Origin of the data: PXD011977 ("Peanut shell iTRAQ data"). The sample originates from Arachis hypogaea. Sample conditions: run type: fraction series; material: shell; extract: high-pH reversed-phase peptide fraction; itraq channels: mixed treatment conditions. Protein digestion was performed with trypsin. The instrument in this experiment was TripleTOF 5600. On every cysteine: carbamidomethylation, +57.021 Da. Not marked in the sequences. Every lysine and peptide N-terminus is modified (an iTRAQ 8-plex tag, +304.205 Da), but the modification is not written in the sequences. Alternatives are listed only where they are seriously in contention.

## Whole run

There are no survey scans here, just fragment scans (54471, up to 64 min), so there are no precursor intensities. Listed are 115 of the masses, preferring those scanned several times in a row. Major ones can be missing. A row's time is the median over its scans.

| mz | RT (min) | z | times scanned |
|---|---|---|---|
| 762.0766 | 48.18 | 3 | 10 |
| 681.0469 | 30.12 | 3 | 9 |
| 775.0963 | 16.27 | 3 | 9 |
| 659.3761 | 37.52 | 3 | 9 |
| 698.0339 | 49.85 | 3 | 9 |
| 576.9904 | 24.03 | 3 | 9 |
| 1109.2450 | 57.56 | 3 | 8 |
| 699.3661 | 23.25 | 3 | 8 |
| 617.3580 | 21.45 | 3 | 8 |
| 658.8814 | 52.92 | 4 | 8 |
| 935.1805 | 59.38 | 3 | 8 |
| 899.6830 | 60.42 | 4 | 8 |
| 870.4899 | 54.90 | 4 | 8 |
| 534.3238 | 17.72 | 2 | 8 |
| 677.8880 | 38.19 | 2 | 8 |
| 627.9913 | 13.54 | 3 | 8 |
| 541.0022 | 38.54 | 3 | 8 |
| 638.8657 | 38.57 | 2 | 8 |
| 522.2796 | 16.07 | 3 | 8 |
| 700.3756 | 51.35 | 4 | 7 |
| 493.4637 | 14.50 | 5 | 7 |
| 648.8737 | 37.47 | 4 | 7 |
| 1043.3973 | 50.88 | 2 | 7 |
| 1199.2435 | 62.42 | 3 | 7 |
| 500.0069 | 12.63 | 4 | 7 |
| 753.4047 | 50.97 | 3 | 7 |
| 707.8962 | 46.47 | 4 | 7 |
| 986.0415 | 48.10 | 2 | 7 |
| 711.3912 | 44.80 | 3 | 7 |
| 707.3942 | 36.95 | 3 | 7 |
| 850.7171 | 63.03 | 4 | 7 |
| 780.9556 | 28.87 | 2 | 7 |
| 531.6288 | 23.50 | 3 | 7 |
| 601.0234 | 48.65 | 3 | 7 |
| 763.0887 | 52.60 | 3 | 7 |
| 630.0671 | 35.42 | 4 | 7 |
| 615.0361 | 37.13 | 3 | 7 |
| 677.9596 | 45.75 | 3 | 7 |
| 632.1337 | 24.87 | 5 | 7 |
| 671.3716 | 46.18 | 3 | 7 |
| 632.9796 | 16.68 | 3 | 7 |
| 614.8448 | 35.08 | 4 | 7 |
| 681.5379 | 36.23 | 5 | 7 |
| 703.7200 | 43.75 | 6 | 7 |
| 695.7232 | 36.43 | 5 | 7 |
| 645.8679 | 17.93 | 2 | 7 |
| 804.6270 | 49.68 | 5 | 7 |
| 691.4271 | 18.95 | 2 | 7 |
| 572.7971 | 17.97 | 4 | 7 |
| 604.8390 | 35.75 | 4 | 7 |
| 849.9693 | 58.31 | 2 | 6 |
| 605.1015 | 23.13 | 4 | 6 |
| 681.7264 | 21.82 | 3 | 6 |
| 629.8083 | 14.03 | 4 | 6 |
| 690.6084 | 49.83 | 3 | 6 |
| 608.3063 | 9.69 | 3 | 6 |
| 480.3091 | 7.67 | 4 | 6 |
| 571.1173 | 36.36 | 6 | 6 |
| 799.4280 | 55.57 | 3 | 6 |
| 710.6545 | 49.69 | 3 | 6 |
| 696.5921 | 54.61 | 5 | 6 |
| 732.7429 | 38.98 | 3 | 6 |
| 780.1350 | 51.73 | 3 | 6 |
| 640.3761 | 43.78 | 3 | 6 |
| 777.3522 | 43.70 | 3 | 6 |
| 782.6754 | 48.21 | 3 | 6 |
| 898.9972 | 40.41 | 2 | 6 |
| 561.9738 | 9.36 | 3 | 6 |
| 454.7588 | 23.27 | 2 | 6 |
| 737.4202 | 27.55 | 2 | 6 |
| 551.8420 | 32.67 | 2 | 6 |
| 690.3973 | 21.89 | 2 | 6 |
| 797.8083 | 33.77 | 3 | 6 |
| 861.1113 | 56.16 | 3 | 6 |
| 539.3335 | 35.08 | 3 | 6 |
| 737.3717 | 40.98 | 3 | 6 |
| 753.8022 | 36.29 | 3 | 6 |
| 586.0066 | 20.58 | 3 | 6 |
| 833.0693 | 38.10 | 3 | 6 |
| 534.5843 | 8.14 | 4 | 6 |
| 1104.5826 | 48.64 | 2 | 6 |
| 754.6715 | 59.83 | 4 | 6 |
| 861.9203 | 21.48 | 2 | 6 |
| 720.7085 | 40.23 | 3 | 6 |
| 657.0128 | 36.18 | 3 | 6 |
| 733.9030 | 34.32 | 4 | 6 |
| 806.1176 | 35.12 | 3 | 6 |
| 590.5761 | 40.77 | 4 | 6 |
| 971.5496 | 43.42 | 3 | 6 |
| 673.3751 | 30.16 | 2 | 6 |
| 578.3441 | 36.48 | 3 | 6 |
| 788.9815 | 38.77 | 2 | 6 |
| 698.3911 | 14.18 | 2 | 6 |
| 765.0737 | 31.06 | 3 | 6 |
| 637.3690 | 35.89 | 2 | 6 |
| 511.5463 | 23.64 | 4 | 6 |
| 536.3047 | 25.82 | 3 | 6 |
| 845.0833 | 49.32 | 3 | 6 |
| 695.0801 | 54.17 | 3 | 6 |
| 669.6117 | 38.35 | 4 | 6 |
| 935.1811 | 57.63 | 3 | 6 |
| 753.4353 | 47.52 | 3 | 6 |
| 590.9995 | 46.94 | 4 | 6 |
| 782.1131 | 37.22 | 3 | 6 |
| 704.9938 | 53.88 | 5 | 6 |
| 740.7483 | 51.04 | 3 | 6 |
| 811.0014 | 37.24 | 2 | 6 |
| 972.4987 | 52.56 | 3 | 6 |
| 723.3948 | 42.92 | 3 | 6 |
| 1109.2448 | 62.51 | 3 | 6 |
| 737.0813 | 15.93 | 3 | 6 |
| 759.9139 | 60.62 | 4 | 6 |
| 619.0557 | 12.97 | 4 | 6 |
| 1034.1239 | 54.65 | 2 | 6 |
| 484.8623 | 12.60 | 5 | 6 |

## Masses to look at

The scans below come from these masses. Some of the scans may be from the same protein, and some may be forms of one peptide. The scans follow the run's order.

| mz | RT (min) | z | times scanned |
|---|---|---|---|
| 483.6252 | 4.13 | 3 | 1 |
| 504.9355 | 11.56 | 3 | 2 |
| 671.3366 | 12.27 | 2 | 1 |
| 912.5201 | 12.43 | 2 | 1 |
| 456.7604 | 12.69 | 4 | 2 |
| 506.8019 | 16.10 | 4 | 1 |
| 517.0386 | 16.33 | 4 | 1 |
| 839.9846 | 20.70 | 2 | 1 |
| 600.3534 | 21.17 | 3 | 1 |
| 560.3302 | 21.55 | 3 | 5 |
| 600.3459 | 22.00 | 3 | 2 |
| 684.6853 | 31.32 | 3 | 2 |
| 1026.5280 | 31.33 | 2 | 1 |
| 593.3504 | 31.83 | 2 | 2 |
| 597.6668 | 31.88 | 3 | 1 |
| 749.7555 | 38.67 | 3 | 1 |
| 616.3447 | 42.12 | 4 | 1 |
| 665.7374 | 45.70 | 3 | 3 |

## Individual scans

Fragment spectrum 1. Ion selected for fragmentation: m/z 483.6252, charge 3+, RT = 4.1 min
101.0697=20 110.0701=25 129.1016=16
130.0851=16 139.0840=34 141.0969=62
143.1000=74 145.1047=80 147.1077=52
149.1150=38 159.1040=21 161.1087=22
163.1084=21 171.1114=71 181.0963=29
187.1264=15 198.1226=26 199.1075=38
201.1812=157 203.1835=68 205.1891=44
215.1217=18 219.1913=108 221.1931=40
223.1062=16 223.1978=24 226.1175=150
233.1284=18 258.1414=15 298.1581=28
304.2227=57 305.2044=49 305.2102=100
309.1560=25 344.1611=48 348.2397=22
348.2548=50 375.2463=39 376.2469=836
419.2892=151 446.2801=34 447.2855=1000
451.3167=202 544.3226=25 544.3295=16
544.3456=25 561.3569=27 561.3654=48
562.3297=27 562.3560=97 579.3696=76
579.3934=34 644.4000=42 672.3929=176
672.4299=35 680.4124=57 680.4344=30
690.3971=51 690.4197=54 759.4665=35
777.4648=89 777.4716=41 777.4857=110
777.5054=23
Fragment annotation: 451.3167: y(1), 579.3696: y(2), 680.4124: y(3), 777.4716: y(4), 376.2469: b(1), 447.2855: b(2), 544.3456: b(3), 672.3929: b(4), 561.3654: y(2)-H2O, 562.3560: y(2)-NH3, 759.4665: y(4)-H2O, 348.2548: a(1), 419.2892: a(2), 644.4000: a(4), 171.1114: internal PT-CO, 181.0963: internal PT-H2O, 198.1226: internal PQ-CO, 199.1075: internal PT, 226.1175: internal PQ, 101.0697: immonium Q, 305.2102: whole tag
Candidates:
- AAPQPTQK: firm
Source protein: dihydrolipoyllysine-residue succinyltransferase (Ahy_A07g031272, A0A445C3D4)

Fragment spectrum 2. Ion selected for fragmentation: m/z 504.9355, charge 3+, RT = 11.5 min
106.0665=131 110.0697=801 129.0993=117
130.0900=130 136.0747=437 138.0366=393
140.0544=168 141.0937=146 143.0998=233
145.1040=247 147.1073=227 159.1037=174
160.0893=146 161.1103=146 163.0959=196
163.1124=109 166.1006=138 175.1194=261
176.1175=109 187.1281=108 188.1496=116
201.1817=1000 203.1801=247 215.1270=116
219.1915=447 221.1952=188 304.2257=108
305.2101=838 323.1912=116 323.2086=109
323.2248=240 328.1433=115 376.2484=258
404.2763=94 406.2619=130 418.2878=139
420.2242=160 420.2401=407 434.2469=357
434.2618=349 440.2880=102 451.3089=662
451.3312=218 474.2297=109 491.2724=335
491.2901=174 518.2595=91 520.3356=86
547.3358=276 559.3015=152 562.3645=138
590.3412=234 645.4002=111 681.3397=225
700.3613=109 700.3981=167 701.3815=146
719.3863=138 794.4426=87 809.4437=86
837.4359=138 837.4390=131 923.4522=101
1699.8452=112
Fragment annotation: 175.1194: y(1), 518.2595: y(4), 681.3397: y(5), 923.4522: y(7), 420.2401: b(1), 491.2724: b(2), 590.3412: b(3), 719.3863: b(4), 701.3815: b(4)-H2O, 136.0747: immonium Y, 305.2101: whole tag
Candidates:
- DAVEIYNTQR: firm
Source protein: Protein ECERIFERUM 7 (Ahy_A05g024757, A0A445D6L4)

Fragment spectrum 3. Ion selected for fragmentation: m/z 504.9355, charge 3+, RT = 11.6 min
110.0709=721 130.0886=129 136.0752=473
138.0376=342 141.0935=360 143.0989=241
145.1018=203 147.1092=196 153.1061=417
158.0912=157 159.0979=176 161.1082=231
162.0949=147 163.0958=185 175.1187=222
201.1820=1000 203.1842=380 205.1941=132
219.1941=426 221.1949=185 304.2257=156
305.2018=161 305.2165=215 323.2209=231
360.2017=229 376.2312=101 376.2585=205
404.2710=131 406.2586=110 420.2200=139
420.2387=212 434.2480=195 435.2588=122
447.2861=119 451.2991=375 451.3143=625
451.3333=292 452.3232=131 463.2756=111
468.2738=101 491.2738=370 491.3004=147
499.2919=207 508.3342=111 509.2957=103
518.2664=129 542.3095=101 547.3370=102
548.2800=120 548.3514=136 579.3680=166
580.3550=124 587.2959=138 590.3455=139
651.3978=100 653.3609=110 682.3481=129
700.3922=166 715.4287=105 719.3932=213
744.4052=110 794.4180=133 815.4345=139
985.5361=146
Same precursor as scan 2 and at about the same time. Shared peaks include scan 2's b(1), b(2), b(3), b(4), y(1) and y(4).
Fragment annotation: 175.1187: y(1), 518.2664: y(4), 794.4180: y(6), 420.2387: b(1), 491.2738: b(2), 590.3455: b(3), 719.3932: b(4), 158.0912: y(1)-NH3, 463.2756: a(2), 136.0752: immonium Y
Candidates:
- DAVEIYNTQR: firm
Source protein: Protein ECERIFERUM 7 (Ahy_A05g024757, A0A445D6L4)

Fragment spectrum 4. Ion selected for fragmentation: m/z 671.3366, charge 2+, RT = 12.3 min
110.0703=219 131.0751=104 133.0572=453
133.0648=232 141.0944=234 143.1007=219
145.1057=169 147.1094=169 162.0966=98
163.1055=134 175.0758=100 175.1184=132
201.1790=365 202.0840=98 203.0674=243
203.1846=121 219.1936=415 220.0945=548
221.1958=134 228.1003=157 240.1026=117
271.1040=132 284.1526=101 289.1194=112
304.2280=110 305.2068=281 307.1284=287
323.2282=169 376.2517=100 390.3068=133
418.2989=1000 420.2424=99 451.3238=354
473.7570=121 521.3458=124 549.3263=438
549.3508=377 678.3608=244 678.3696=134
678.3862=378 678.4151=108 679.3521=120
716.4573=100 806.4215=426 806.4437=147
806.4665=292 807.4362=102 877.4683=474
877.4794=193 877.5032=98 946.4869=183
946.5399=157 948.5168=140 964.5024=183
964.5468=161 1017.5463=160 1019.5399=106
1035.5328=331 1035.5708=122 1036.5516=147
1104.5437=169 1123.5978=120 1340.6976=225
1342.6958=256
Fragment annotation: 220.0945: y(2), 307.1284: y(3), 418.2989: b(1), 549.3263: b(2), 678.3862: b(3), 806.4437: b(4), 877.4794: b(5), 964.5024: b(6), 1035.5328: b(7), 202.0840: y(2)-H2O, 203.0674: y(2)-NH3, 289.1194: y(3)-H2O, 946.4869: b(6)-H2O, 1017.5463: b(7)-H2O, 390.3068: a(1), 521.3458: a(2)
Candidates:
- LMEQASASSN: firm
Source protein: NADH dehydrogenase [ubiquinone] 1 alpha subcomplex subunit 1 (Ahy_A04g018652, A0A444ZL36)

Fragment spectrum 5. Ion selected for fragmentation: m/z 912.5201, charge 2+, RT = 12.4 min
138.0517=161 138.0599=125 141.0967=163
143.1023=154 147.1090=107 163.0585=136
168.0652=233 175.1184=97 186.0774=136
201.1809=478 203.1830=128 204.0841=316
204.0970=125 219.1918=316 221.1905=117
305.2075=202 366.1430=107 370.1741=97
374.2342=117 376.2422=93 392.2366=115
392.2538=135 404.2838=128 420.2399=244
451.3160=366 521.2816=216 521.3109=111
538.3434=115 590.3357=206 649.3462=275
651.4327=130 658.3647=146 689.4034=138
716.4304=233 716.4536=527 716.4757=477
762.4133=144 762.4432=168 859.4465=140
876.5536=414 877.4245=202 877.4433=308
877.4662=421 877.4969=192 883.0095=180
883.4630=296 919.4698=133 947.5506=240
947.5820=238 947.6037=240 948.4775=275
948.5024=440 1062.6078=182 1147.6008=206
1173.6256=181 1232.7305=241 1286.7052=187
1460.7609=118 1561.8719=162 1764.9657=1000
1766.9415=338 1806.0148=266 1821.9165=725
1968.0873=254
Fragment annotation: 451.3160: y(1), 538.3434: y(2), 651.4327: y(3), 876.5536: y(5), 947.5820: y(6), 1062.6078: y(7), 521.2816: b(2), 649.3462: b(3), 762.4432: b(4), 877.4662: b(5), 948.5024: b(6), 1173.6256: b(8), 1286.7052: b(9), 859.4465: b(5)-H2O
Candidates:
- SEQIDAPQLSK: firm
Source protein: Vesicle-fusing ATPase (Ahy_B03g063224, A0A444ZWR3)

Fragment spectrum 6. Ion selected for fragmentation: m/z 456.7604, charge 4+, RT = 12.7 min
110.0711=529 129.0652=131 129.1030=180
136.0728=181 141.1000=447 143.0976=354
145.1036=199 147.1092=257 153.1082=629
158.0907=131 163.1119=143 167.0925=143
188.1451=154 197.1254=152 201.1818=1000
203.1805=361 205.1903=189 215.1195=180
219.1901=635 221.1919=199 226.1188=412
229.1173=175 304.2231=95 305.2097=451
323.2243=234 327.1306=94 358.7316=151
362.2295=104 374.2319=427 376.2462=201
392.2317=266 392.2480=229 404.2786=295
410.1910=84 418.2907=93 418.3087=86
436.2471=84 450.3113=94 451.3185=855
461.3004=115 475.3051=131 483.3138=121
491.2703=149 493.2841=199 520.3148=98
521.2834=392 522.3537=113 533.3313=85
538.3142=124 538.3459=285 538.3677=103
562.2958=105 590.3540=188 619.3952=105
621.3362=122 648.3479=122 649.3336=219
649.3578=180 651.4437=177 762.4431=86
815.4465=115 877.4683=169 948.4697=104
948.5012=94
Same neutral mass as scan 5, in a different charge state and at about the same time. Shared peaks include scan 5's b(2), b(3), b(4), b(5), b(6), y(1), y(2) and y(3).
Fragment annotation: 451.3185: y(1), 538.3459: y(2), 651.4437: y(3), 392.2480: b(1), 521.2834: b(2), 649.3578: b(3), 762.4431: b(4), 877.4683: b(5), 948.5012: b(6), 493.2841: a(2)
Candidates:
- SEQIDAPQLSK: firm
Source protein: Vesicle-fusing ATPase (Ahy_B03g063224, A0A444ZWR3)

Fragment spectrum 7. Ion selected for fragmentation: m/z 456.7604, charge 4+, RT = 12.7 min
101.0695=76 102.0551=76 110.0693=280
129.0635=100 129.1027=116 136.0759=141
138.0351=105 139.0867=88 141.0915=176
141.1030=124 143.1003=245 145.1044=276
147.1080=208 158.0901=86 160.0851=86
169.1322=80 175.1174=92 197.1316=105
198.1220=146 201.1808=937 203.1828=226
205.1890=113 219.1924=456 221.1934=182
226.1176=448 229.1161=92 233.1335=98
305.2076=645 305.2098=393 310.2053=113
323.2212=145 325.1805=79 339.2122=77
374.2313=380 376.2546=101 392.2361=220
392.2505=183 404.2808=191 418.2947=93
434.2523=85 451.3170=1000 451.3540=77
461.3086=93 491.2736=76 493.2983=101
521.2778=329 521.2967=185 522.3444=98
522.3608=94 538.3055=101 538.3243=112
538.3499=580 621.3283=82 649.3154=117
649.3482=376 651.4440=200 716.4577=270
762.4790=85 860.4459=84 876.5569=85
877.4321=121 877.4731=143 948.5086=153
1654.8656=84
Same precursor as scan 6 and at about the same time. Recurring here: scan 6's b(1), b(2), b(3), b(5), b(6), y(1), y(2) and y(3).
Fragment annotation: 451.3170: y(1), 538.3499: y(2), 651.4440: y(3), 876.5569: y(5), 392.2505: b(1), 521.2967: b(2), 649.3482: b(3), 877.4731: b(5), 948.5086: b(6), 762.4790: y(4)-NH3, 860.4459: b(5)-NH3, 493.2983: a(2), 102.0551: immonium E
Candidates:
- SEQIDAPQLSK: firm
Source protein: Vesicle-fusing ATPase (Ahy_B03g063224, A0A444ZWR3)

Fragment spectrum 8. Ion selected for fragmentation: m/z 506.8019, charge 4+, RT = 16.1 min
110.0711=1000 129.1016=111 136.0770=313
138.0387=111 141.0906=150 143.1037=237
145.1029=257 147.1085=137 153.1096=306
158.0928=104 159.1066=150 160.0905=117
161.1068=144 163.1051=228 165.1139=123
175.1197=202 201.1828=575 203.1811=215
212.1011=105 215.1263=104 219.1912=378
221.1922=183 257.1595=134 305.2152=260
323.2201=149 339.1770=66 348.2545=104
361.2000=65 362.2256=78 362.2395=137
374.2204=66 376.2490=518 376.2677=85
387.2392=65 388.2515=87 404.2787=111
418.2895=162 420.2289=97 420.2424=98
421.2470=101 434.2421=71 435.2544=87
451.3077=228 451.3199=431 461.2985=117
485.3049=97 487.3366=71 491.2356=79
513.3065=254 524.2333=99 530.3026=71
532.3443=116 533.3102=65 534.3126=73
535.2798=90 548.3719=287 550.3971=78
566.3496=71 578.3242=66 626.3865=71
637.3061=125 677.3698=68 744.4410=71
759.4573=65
Fragment annotation: 451.3199: y(1), 548.3719: y(2), 759.4573: y(4), 376.2490: b(1), 513.3065: b(2), 257.1595: b(2)++, 626.3865: b(3), 387.2392: b(4)++, 348.2545: a(1), 485.3049: a(2), 110.0711: immonium H, 305.2152: whole tag
Candidates:
- AHIFLLEHPNPK: firm
Source protein: Uncharacterized protein (Ahy_A02g006270, A0A445E985)

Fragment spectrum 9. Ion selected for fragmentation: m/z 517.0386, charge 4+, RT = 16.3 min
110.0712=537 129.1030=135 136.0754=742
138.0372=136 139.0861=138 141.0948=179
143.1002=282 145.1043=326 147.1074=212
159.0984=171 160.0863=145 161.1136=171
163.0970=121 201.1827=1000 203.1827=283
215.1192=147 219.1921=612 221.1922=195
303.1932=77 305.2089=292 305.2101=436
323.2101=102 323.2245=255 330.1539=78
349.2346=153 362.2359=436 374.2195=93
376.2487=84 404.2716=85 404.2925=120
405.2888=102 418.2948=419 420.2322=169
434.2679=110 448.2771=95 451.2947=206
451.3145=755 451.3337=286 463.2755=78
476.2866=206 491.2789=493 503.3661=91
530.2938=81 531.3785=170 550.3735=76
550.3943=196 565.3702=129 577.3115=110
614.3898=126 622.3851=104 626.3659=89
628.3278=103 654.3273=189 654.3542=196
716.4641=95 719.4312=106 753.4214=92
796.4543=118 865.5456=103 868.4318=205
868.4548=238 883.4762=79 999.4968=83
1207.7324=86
Fragment annotation: 451.3145: y(1), 565.3702: y(2), 622.3851: y(3), 719.4312: y(4), 418.2948: b(1), 531.3785: b(2), 716.4641: b(4), 305.2101: whole tag
Candidates:
- LLANEGDTVEPGNK: good
Source protein: dihydrolipoyllysine-residue succinyltransferase (Ahy_A07g031272, A0A445C3D4)

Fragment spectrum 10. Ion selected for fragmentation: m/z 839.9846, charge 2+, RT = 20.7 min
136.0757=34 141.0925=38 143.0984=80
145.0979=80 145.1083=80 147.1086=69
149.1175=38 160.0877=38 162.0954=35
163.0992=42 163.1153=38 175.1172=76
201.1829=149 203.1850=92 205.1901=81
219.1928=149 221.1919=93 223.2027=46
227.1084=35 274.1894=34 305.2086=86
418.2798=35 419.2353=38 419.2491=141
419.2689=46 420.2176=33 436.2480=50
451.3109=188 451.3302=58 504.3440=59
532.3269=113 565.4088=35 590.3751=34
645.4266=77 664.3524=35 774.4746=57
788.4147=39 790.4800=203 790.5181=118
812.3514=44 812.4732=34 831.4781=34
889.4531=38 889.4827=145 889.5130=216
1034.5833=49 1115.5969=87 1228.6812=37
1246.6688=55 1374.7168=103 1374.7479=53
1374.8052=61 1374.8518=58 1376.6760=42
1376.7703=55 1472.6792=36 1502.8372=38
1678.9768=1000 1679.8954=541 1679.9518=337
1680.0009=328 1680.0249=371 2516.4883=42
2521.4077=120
Fragment annotation: 451.3109: y(1), 1034.5833: y(6), 419.2491: b(1), 645.4266: b(3), 774.4746: b(4), 889.4827: b(5), 1115.5969: b(7), 1228.6812: b(8), 504.3440: a(2), 831.4781: precursor-NH3++
Candidates:
- NILEDPELK: tentative
- LNLESM[Oxidation]QLRVR: speculative
Source protein: Glutaredoxin (Q1PCR8), if the peptide is right

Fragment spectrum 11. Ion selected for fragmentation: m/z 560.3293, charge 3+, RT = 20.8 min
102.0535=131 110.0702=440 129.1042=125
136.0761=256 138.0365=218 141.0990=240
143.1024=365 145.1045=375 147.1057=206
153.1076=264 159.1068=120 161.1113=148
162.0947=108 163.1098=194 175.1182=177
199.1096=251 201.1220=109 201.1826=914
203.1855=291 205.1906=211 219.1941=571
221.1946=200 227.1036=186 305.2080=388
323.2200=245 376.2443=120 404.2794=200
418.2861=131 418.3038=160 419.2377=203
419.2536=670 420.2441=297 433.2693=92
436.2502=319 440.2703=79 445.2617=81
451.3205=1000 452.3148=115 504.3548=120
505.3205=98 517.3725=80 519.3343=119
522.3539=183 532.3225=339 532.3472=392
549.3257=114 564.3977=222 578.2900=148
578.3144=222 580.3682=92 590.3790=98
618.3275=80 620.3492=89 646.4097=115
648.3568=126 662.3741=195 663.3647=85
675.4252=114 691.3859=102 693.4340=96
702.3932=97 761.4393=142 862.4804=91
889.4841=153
Fragment annotation: 451.3205: y(1), 564.3977: y(2), 693.4340: y(3), 419.2536: b(1), 532.3472: b(2), 889.4841: b(5), 675.4252: y(3)-H2O, 504.3548: a(2), 102.0535: immonium E, 305.2080: whole tag
Candidates:
- NILEDPELK: firm
Source protein: Glutaredoxin (Q1PCR8)

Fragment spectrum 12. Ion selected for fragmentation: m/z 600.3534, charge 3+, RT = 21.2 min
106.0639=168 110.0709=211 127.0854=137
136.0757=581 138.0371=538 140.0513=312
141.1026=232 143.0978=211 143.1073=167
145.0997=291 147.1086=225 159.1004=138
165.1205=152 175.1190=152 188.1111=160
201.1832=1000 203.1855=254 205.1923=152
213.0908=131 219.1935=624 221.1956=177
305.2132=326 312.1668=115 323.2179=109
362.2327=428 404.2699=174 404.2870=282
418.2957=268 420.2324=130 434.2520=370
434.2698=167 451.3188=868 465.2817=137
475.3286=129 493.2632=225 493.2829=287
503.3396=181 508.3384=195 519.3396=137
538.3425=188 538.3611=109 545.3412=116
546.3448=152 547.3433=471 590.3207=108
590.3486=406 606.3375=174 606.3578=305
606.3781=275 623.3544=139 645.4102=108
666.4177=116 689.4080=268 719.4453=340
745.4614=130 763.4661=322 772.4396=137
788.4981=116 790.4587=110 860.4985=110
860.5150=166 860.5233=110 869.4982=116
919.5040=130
Fragment annotation: 451.3188: y(1), 508.3384: y(2), 666.4177: y(4), 763.4661: y(5), 860.5150: y(6), 362.2327: b(1), 493.2829: b(2), 606.3578: b(3), 719.4453: b(4), 745.4614: y(5)-H2O, 465.2817: a(2), 136.0757: immonium Y, 305.2132: whole tag
Candidates:
- GMLLYGPPGTGK: firm
Source protein: Vesicle-fusing ATPase (Ahy_B03g063224, A0A444ZWR3)

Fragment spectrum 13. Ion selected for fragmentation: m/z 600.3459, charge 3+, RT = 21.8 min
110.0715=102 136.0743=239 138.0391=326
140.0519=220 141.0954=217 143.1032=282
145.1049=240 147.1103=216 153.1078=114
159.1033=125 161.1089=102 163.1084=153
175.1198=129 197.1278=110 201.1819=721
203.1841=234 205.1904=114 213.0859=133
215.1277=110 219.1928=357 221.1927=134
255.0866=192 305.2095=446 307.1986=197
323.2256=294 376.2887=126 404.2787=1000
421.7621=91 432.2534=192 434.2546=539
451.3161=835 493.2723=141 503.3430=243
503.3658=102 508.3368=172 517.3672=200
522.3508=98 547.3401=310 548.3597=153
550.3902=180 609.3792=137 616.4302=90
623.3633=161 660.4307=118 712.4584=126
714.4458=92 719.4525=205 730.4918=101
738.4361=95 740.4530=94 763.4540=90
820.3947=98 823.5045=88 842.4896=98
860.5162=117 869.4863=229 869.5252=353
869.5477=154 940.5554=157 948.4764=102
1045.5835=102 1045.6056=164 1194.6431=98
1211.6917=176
The same precursor as scan 12. Recurring here: scan 12's b(2), b(4), y(1), y(2), y(5) and y(6).
Fragment annotation: 451.3161: y(1), 508.3368: y(2), 609.3792: y(3), 763.4540: y(5), 860.5162: y(6), 493.2723: b(2), 719.4525: b(4), 842.4896: y(6)-H2O, 421.7621: y(6)-H2O++, 136.0743: immonium Y, 305.2095: whole tag
Candidates:
- GMLLYGPPGTGK: firm
Source protein: Vesicle-fusing ATPase (Ahy_B03g063224, A0A444ZWR3)

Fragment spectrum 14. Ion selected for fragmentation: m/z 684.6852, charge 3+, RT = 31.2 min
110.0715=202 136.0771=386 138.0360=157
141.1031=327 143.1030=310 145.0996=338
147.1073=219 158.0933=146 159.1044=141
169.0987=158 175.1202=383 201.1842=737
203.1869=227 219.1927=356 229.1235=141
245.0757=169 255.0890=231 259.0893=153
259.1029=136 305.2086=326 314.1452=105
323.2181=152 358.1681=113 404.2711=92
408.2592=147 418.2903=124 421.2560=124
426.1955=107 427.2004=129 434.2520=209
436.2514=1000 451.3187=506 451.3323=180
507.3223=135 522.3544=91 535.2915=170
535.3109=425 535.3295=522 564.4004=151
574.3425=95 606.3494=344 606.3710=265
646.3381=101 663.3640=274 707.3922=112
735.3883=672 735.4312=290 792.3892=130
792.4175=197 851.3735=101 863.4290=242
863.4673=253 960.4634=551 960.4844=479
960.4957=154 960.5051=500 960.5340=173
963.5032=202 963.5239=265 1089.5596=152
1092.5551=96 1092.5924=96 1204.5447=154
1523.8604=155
Fragment annotation: 175.1202: y(1), 421.2560: y(3), 535.2915: y(4), 663.3640: y(5), 792.3892: y(6), 863.4290: y(7), 960.4844: y(8), 1204.5447: y(10), 436.2514: b(1), 535.3295: b(2), 606.3494: b(3), 735.3883: b(4), 963.5032: b(6), 1092.5551: b(7), 158.0933: y(1)-NH3, 646.3381: y(5)-NH3, 408.2592: a(1), 507.3223: a(2), 426.1955: internal PAEQ, 305.2086: whole tag
Candidates:
- MVAELDEPAEQNFVR: firm
Source protein: magnesium chelatase (Ahy_B02g060283, A0A445AIA6)

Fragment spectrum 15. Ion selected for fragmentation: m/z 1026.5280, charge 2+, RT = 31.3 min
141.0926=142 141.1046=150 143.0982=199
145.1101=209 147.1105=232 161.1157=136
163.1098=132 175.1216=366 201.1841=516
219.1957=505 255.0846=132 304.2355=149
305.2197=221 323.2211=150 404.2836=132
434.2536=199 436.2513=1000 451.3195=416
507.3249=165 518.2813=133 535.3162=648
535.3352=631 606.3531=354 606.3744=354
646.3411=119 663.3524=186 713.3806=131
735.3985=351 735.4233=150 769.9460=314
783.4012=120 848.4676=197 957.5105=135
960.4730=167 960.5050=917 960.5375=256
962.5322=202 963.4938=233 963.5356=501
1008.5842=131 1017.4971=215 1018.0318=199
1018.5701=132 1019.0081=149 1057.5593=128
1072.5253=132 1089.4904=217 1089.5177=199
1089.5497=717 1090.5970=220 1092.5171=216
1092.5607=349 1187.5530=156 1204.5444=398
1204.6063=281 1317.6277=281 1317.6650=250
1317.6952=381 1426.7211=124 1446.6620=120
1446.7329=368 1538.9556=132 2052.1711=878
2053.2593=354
The same neutral mass as scan 14, at another charge and at about the same time. Recurring here: scan 14's b(3), b(4), b(6), b(7), y(1), y(5), y(8) and y(10).
Fragment annotation: 175.1216: y(1), 663.3524: y(5), 960.5050: y(8), 1089.5177: y(9), 1204.5444: y(10), 1317.6277: y(11), 1446.6620: y(12), 436.2513: b(1), 535.3162: b(2), 606.3531: b(3), 735.3985: b(4), 848.4676: b(5), 963.4938: b(6), 1092.5607: b(7), 518.2813: y(4)-NH3, 646.3411: y(5)-NH3, 1072.5253: y(9)-NH3, 1187.5530: y(10)-NH3, 507.3249: a(2), 1017.4971: precursor-H2O++
Candidates:
- MVAELDEPAEQNFVR: firm
Source protein: magnesium chelatase (Ahy_B02g060283, A0A445AIA6)

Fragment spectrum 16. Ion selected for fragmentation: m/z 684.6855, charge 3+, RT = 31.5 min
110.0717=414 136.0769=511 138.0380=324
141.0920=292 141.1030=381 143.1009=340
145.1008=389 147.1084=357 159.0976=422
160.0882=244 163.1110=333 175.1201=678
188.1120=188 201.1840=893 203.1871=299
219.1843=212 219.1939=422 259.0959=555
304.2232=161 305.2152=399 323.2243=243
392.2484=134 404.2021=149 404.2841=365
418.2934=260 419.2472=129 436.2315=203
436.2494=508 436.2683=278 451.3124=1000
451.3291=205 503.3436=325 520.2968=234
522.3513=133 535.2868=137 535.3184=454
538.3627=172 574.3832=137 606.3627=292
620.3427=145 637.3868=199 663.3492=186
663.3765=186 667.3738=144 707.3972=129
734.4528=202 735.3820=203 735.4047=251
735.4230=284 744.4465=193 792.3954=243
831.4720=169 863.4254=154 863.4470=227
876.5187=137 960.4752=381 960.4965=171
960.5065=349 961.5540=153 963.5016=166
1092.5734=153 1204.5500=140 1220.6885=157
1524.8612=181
The same precursor as scan 14 and at about the same time. Recurring here: scan 14's b(6), b(7), y(1), y(5), y(6), y(7), y(8) and y(10).
Fragment annotation: 175.1201: y(1), 663.3492: y(5), 792.3954: y(6), 863.4470: y(7), 960.4965: y(8), 1204.5500: y(10), 436.2494: b(1), 535.3184: b(2), 606.3627: b(3), 735.4047: b(4), 963.5016: b(6), 1092.5734: b(7), 305.2152: whole tag
Candidates:
- MVAELDEPAEQNFVR: firm
Source protein: magnesium chelatase (Ahy_B02g060283, A0A445AIA6)

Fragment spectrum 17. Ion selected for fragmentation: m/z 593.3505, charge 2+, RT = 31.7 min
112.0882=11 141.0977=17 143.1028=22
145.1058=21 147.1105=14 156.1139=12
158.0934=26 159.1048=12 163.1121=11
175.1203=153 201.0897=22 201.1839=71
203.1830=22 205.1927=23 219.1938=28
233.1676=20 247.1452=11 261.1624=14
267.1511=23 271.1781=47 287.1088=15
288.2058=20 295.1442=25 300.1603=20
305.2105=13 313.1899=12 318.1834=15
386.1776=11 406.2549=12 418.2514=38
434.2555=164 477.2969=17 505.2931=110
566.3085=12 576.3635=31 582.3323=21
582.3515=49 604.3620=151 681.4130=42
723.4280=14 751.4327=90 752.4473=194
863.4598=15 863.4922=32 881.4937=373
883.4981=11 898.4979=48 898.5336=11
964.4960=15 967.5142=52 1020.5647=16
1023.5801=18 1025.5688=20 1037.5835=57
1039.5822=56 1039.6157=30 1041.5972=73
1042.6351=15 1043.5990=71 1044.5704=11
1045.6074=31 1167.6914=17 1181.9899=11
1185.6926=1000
Fragment annotation: 175.1203: y(1), 288.2058: y(2), 582.3323: y(4), 681.4130: y(5), 752.4473: y(6), 434.2555: b(1), 505.2931: b(2), 604.3620: b(3), 751.4327: b(4), 898.4979: b(5), 158.0934: y(1)-NH3, 271.1781: y(2)-NH3, 418.2514: y(3)-NH3, 406.2549: a(1), 477.2969: a(2), 576.3635: a(3), 1185.6926: precursor, 318.1834: internal AVF, 112.0882: immonium R-NH3
Candidates:
- EAVFFLR: firm
Source protein: dihydrolipoyllysine-residue succinyltransferase (Ahy_A07g031272, A0A445C3D4)

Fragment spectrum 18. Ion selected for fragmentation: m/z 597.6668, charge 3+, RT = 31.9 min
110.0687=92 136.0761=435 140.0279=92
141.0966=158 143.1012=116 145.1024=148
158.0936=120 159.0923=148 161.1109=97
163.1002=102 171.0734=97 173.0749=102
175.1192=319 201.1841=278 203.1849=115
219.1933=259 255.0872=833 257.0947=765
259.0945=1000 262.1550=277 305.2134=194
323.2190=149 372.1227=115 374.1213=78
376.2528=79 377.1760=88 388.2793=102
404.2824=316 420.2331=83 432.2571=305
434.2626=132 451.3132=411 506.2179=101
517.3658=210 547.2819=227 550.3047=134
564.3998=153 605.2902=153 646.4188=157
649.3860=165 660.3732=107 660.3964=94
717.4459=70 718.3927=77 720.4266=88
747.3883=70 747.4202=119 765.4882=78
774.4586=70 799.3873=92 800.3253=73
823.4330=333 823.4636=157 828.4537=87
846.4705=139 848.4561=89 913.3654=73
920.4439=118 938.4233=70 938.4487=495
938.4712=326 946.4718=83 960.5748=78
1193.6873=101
Fragment annotation: 175.1192: y(1), 262.1550: y(2), 377.1760: y(3), 506.2179: y(4), 605.2902: y(5), 946.4718: y(8), 404.2824: b(1), 517.3658: b(2), 646.4188: b(3), 717.4459: b(4), 158.0936: y(1)-NH3, 305.2134: whole tag
Candidates:
- VIEAQDLLVEN[Deamidated]SR: firm
Source protein: C2 domain-containing protein (Ahy_A02g010083, A0A445EJ13)

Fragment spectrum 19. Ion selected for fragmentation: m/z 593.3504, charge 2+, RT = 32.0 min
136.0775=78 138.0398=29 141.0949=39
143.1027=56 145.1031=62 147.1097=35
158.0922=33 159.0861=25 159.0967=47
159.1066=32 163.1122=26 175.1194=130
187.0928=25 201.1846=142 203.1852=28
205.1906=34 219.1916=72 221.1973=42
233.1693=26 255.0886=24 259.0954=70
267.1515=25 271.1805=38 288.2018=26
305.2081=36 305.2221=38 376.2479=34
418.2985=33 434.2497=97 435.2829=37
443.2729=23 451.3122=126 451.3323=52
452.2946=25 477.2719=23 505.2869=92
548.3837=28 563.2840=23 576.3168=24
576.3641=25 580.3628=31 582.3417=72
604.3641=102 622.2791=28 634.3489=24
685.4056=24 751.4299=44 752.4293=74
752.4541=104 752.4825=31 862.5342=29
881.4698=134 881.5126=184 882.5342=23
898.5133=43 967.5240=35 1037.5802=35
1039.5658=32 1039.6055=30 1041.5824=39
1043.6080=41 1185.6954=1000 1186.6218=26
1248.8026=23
The same precursor as scan 17 and at about the same time. Shared peaks include that scan's b(2), b(3), b(4), b(5), y(1), y(2), y(4) and y(6).
Fragment annotation: 175.1194: y(1), 288.2018: y(2), 582.3417: y(4), 752.4541: y(6), 434.2497: b(1), 505.2869: b(2), 604.3641: b(3), 751.4299: b(4), 898.5133: b(5), 158.0922: y(1)-NH3, 271.1805: y(2)-NH3, 576.3641: a(3), 1185.6954: precursor
Candidates:
- EAVFFLR: firm
Source protein: dihydrolipoyllysine-residue succinyltransferase (Ahy_A07g031272, A0A445C3D4)

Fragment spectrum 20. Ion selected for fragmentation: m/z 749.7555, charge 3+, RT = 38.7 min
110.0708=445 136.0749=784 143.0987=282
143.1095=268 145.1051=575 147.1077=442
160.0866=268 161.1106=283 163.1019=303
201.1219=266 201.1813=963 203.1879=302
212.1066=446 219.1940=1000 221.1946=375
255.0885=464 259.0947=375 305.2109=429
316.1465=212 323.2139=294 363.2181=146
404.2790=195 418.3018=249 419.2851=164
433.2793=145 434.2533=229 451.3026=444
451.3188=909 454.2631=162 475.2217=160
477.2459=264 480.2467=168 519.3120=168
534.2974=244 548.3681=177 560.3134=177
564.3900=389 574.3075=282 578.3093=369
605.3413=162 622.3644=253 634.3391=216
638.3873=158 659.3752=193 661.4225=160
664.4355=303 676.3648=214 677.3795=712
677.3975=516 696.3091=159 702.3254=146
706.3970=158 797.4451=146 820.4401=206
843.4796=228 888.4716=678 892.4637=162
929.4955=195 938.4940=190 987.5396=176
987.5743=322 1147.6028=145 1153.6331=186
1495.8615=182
Fragment annotation: 451.3188: y(1), 578.3093: b(3), 677.3795: b(4), 888.4716: b(6), 987.5396: b(7), 659.3752: b(4)-H2O, 136.0749: immonium Y, 305.2109: whole tag
Candidates:
- GDTVPNVISYTTMLK: fair
Source protein: Pentatricopeptide repeat-containing protein (Ahy_B09g096424, A0A444XKH5), if the peptide is right

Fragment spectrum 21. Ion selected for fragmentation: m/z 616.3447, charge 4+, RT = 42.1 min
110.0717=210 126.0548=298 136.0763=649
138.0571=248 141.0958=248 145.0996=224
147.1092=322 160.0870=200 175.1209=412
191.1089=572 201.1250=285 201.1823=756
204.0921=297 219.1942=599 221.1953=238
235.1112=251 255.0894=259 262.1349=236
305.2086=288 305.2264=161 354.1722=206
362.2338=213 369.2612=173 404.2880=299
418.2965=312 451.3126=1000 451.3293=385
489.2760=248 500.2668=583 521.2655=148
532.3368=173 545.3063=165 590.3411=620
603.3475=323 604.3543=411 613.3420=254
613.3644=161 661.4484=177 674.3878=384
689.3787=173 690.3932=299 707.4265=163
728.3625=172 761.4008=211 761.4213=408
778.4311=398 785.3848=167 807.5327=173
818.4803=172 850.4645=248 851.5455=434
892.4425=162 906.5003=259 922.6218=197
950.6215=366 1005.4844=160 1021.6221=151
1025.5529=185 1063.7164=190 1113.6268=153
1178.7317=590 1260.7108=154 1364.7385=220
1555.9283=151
Fragment annotation: 175.1209: y(1), 603.3475: y(5), 674.3878: y(6), 761.4213: y(7), 369.2612: b(1)++, 851.5455: b(2), 950.6215: b(3), 1063.7164: b(4), 1178.7317: b(5), 1005.4844: y(9)-H2O, 922.6218: a(3)
Candidates:
- KNVLDFNDFSASLLDR: firm
Source protein: Lipoxygenase (LOX7_G2, A0A0D4CI32)

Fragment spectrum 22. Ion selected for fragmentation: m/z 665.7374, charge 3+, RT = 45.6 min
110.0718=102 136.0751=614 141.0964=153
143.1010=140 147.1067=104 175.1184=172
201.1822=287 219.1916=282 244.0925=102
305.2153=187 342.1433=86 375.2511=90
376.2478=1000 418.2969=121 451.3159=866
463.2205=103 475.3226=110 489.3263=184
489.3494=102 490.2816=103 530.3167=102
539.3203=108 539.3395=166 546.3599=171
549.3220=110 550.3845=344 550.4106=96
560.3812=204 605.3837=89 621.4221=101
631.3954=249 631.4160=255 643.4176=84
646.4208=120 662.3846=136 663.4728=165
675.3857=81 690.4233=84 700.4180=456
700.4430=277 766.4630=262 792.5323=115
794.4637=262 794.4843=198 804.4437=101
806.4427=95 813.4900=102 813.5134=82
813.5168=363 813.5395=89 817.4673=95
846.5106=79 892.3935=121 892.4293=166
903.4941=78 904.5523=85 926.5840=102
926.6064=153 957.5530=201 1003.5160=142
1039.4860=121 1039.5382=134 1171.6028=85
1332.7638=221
Fragment annotation: 451.3159: y(1), 550.3845: y(2), 663.4728: y(3), 376.2478: b(1), 530.3167: b(3), 643.4176: b(4), 700.4180: b(5), 813.5134: b(6), 926.6064: b(7), 1332.7638: b(10), 136.0751: immonium Y
Candidates:
- APGIGLLYNELVK: firm
Source protein: Potassium transporter (Ahy_B10g101261, A0A444WZ54)

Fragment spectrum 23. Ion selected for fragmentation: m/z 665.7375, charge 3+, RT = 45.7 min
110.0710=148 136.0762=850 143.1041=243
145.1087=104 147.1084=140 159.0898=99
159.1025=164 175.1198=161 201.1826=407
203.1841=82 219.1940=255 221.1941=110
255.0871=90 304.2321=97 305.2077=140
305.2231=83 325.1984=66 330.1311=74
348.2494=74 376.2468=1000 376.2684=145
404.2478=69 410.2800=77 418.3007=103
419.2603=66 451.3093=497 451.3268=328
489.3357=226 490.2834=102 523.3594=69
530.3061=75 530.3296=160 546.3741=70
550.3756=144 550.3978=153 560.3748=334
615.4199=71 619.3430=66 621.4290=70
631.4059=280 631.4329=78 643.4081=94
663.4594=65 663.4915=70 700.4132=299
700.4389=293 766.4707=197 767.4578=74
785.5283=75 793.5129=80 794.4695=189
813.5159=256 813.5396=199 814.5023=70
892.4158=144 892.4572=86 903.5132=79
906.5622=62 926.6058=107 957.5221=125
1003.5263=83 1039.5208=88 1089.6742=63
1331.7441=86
Same precursor as scan 22 and at about the same time. Shared peaks include scan 22's b(1), b(3), b(4), b(6), b(7), y(1), y(2) and y(3).
Fragment annotation: 451.3268: y(1), 550.3756: y(2), 663.4594: y(3), 906.5622: y(5), 376.2468: b(1), 530.3296: b(3), 643.4081: b(4), 700.4389: b(5), 813.5159: b(6), 926.6058: b(7), 1089.6742: b(8), 348.2494: a(1), 615.4199: a(4), 785.5283: a(6), 136.0762: immonium Y
Candidates:
- APGIGLLYNELVK: firm
Source protein: Potassium transporter (Ahy_B10g101261, A0A444WZ54)

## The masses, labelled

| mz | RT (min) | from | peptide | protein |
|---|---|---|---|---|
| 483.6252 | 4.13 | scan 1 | AAPQPTQK | dihydrolipoyllysine-residue succinyltransferase (A0A445C3D4) |
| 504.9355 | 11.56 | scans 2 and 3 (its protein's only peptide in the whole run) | DAVEIYNTQR | Protein ECERIFERUM 7 (A0A445D6L4) (rests on one peptide) |
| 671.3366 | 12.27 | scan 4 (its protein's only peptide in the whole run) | LMEQASASSN | NADH dehydrogenase [ubiquinone] 1 alpha subcomplex subunit 1 (A0A444ZL36) (rests on one peptide) |
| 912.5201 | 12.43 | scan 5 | SEQIDAPQLSK | Vesicle-fusing ATPase (A0A444ZWR3) |
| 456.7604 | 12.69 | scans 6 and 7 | SEQIDAPQLSK | Vesicle-fusing ATPase (A0A444ZWR3) |
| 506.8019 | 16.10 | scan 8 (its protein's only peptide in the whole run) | AHIFLLEHPNPK | Uncharacterized protein (A0A445E985) (rests on one peptide) |
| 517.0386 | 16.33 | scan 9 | LLANEGDTVEPGNK | dihydrolipoyllysine-residue succinyltransferase (A0A445C3D4) |
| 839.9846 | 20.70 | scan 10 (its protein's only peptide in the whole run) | NILEDPELK (uncertain) | Glutaredoxin (Q1PCR8), if the peptide is right (rests on one peptide) |
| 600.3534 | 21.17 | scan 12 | GMLLYGPPGTGK | Vesicle-fusing ATPase (A0A444ZWR3) |
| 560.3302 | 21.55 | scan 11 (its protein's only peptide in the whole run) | NILEDPELK | Glutaredoxin (Q1PCR8) (rests on one peptide) |
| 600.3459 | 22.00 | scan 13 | GMLLYGPPGTGK | Vesicle-fusing ATPase (A0A444ZWR3) |
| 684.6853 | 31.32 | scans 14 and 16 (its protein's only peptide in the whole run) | MVAELDEPAEQNFVR | magnesium chelatase (A0A445AIA6) (rests on one peptide) |
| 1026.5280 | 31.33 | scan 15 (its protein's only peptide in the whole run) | MVAELDEPAEQNFVR | magnesium chelatase (A0A445AIA6) (rests on one peptide) |
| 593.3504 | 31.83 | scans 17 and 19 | EAVFFLR | dihydrolipoyllysine-residue succinyltransferase (A0A445C3D4) |
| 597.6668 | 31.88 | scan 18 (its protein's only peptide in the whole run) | VIEAQDLLVEN[Deamidated]SR | C2 domain-containing protein (A0A445EJ13) (rests on one peptide) |
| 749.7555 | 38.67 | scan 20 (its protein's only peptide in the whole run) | GDTVPNVISYTTMLK (uncertain) | Pentatricopeptide repeat-containing protein (A0A444XKH5), if the peptide is right (rests on one peptide) |
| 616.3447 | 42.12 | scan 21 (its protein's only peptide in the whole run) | KNVLDFNDFSASLLDR | Lipoxygenase (A0A0D4CI32) (rests on one peptide) |
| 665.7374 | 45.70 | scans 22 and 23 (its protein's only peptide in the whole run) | APGIGLLYNELVK | Potassium transporter (A0A444WZ54) (rests on one peptide) |

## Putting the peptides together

- Scans 1, 9, 17 and 19: 3 peptides of dihydrolipoyllysine-residue succinyltransferase (Ahy_A07g031272, A0A445C3D4). These scans cover residues 152-165, 189-196 and 449-455 of its 471 residues.
- Scans 5, 6, 7, 12 and 13: 2 peptides of Vesicle-fusing ATPase (Ahy_B03g063224, A0A444ZWR3). These scans cover residues 125-135 and 261-272 of its 748 residues.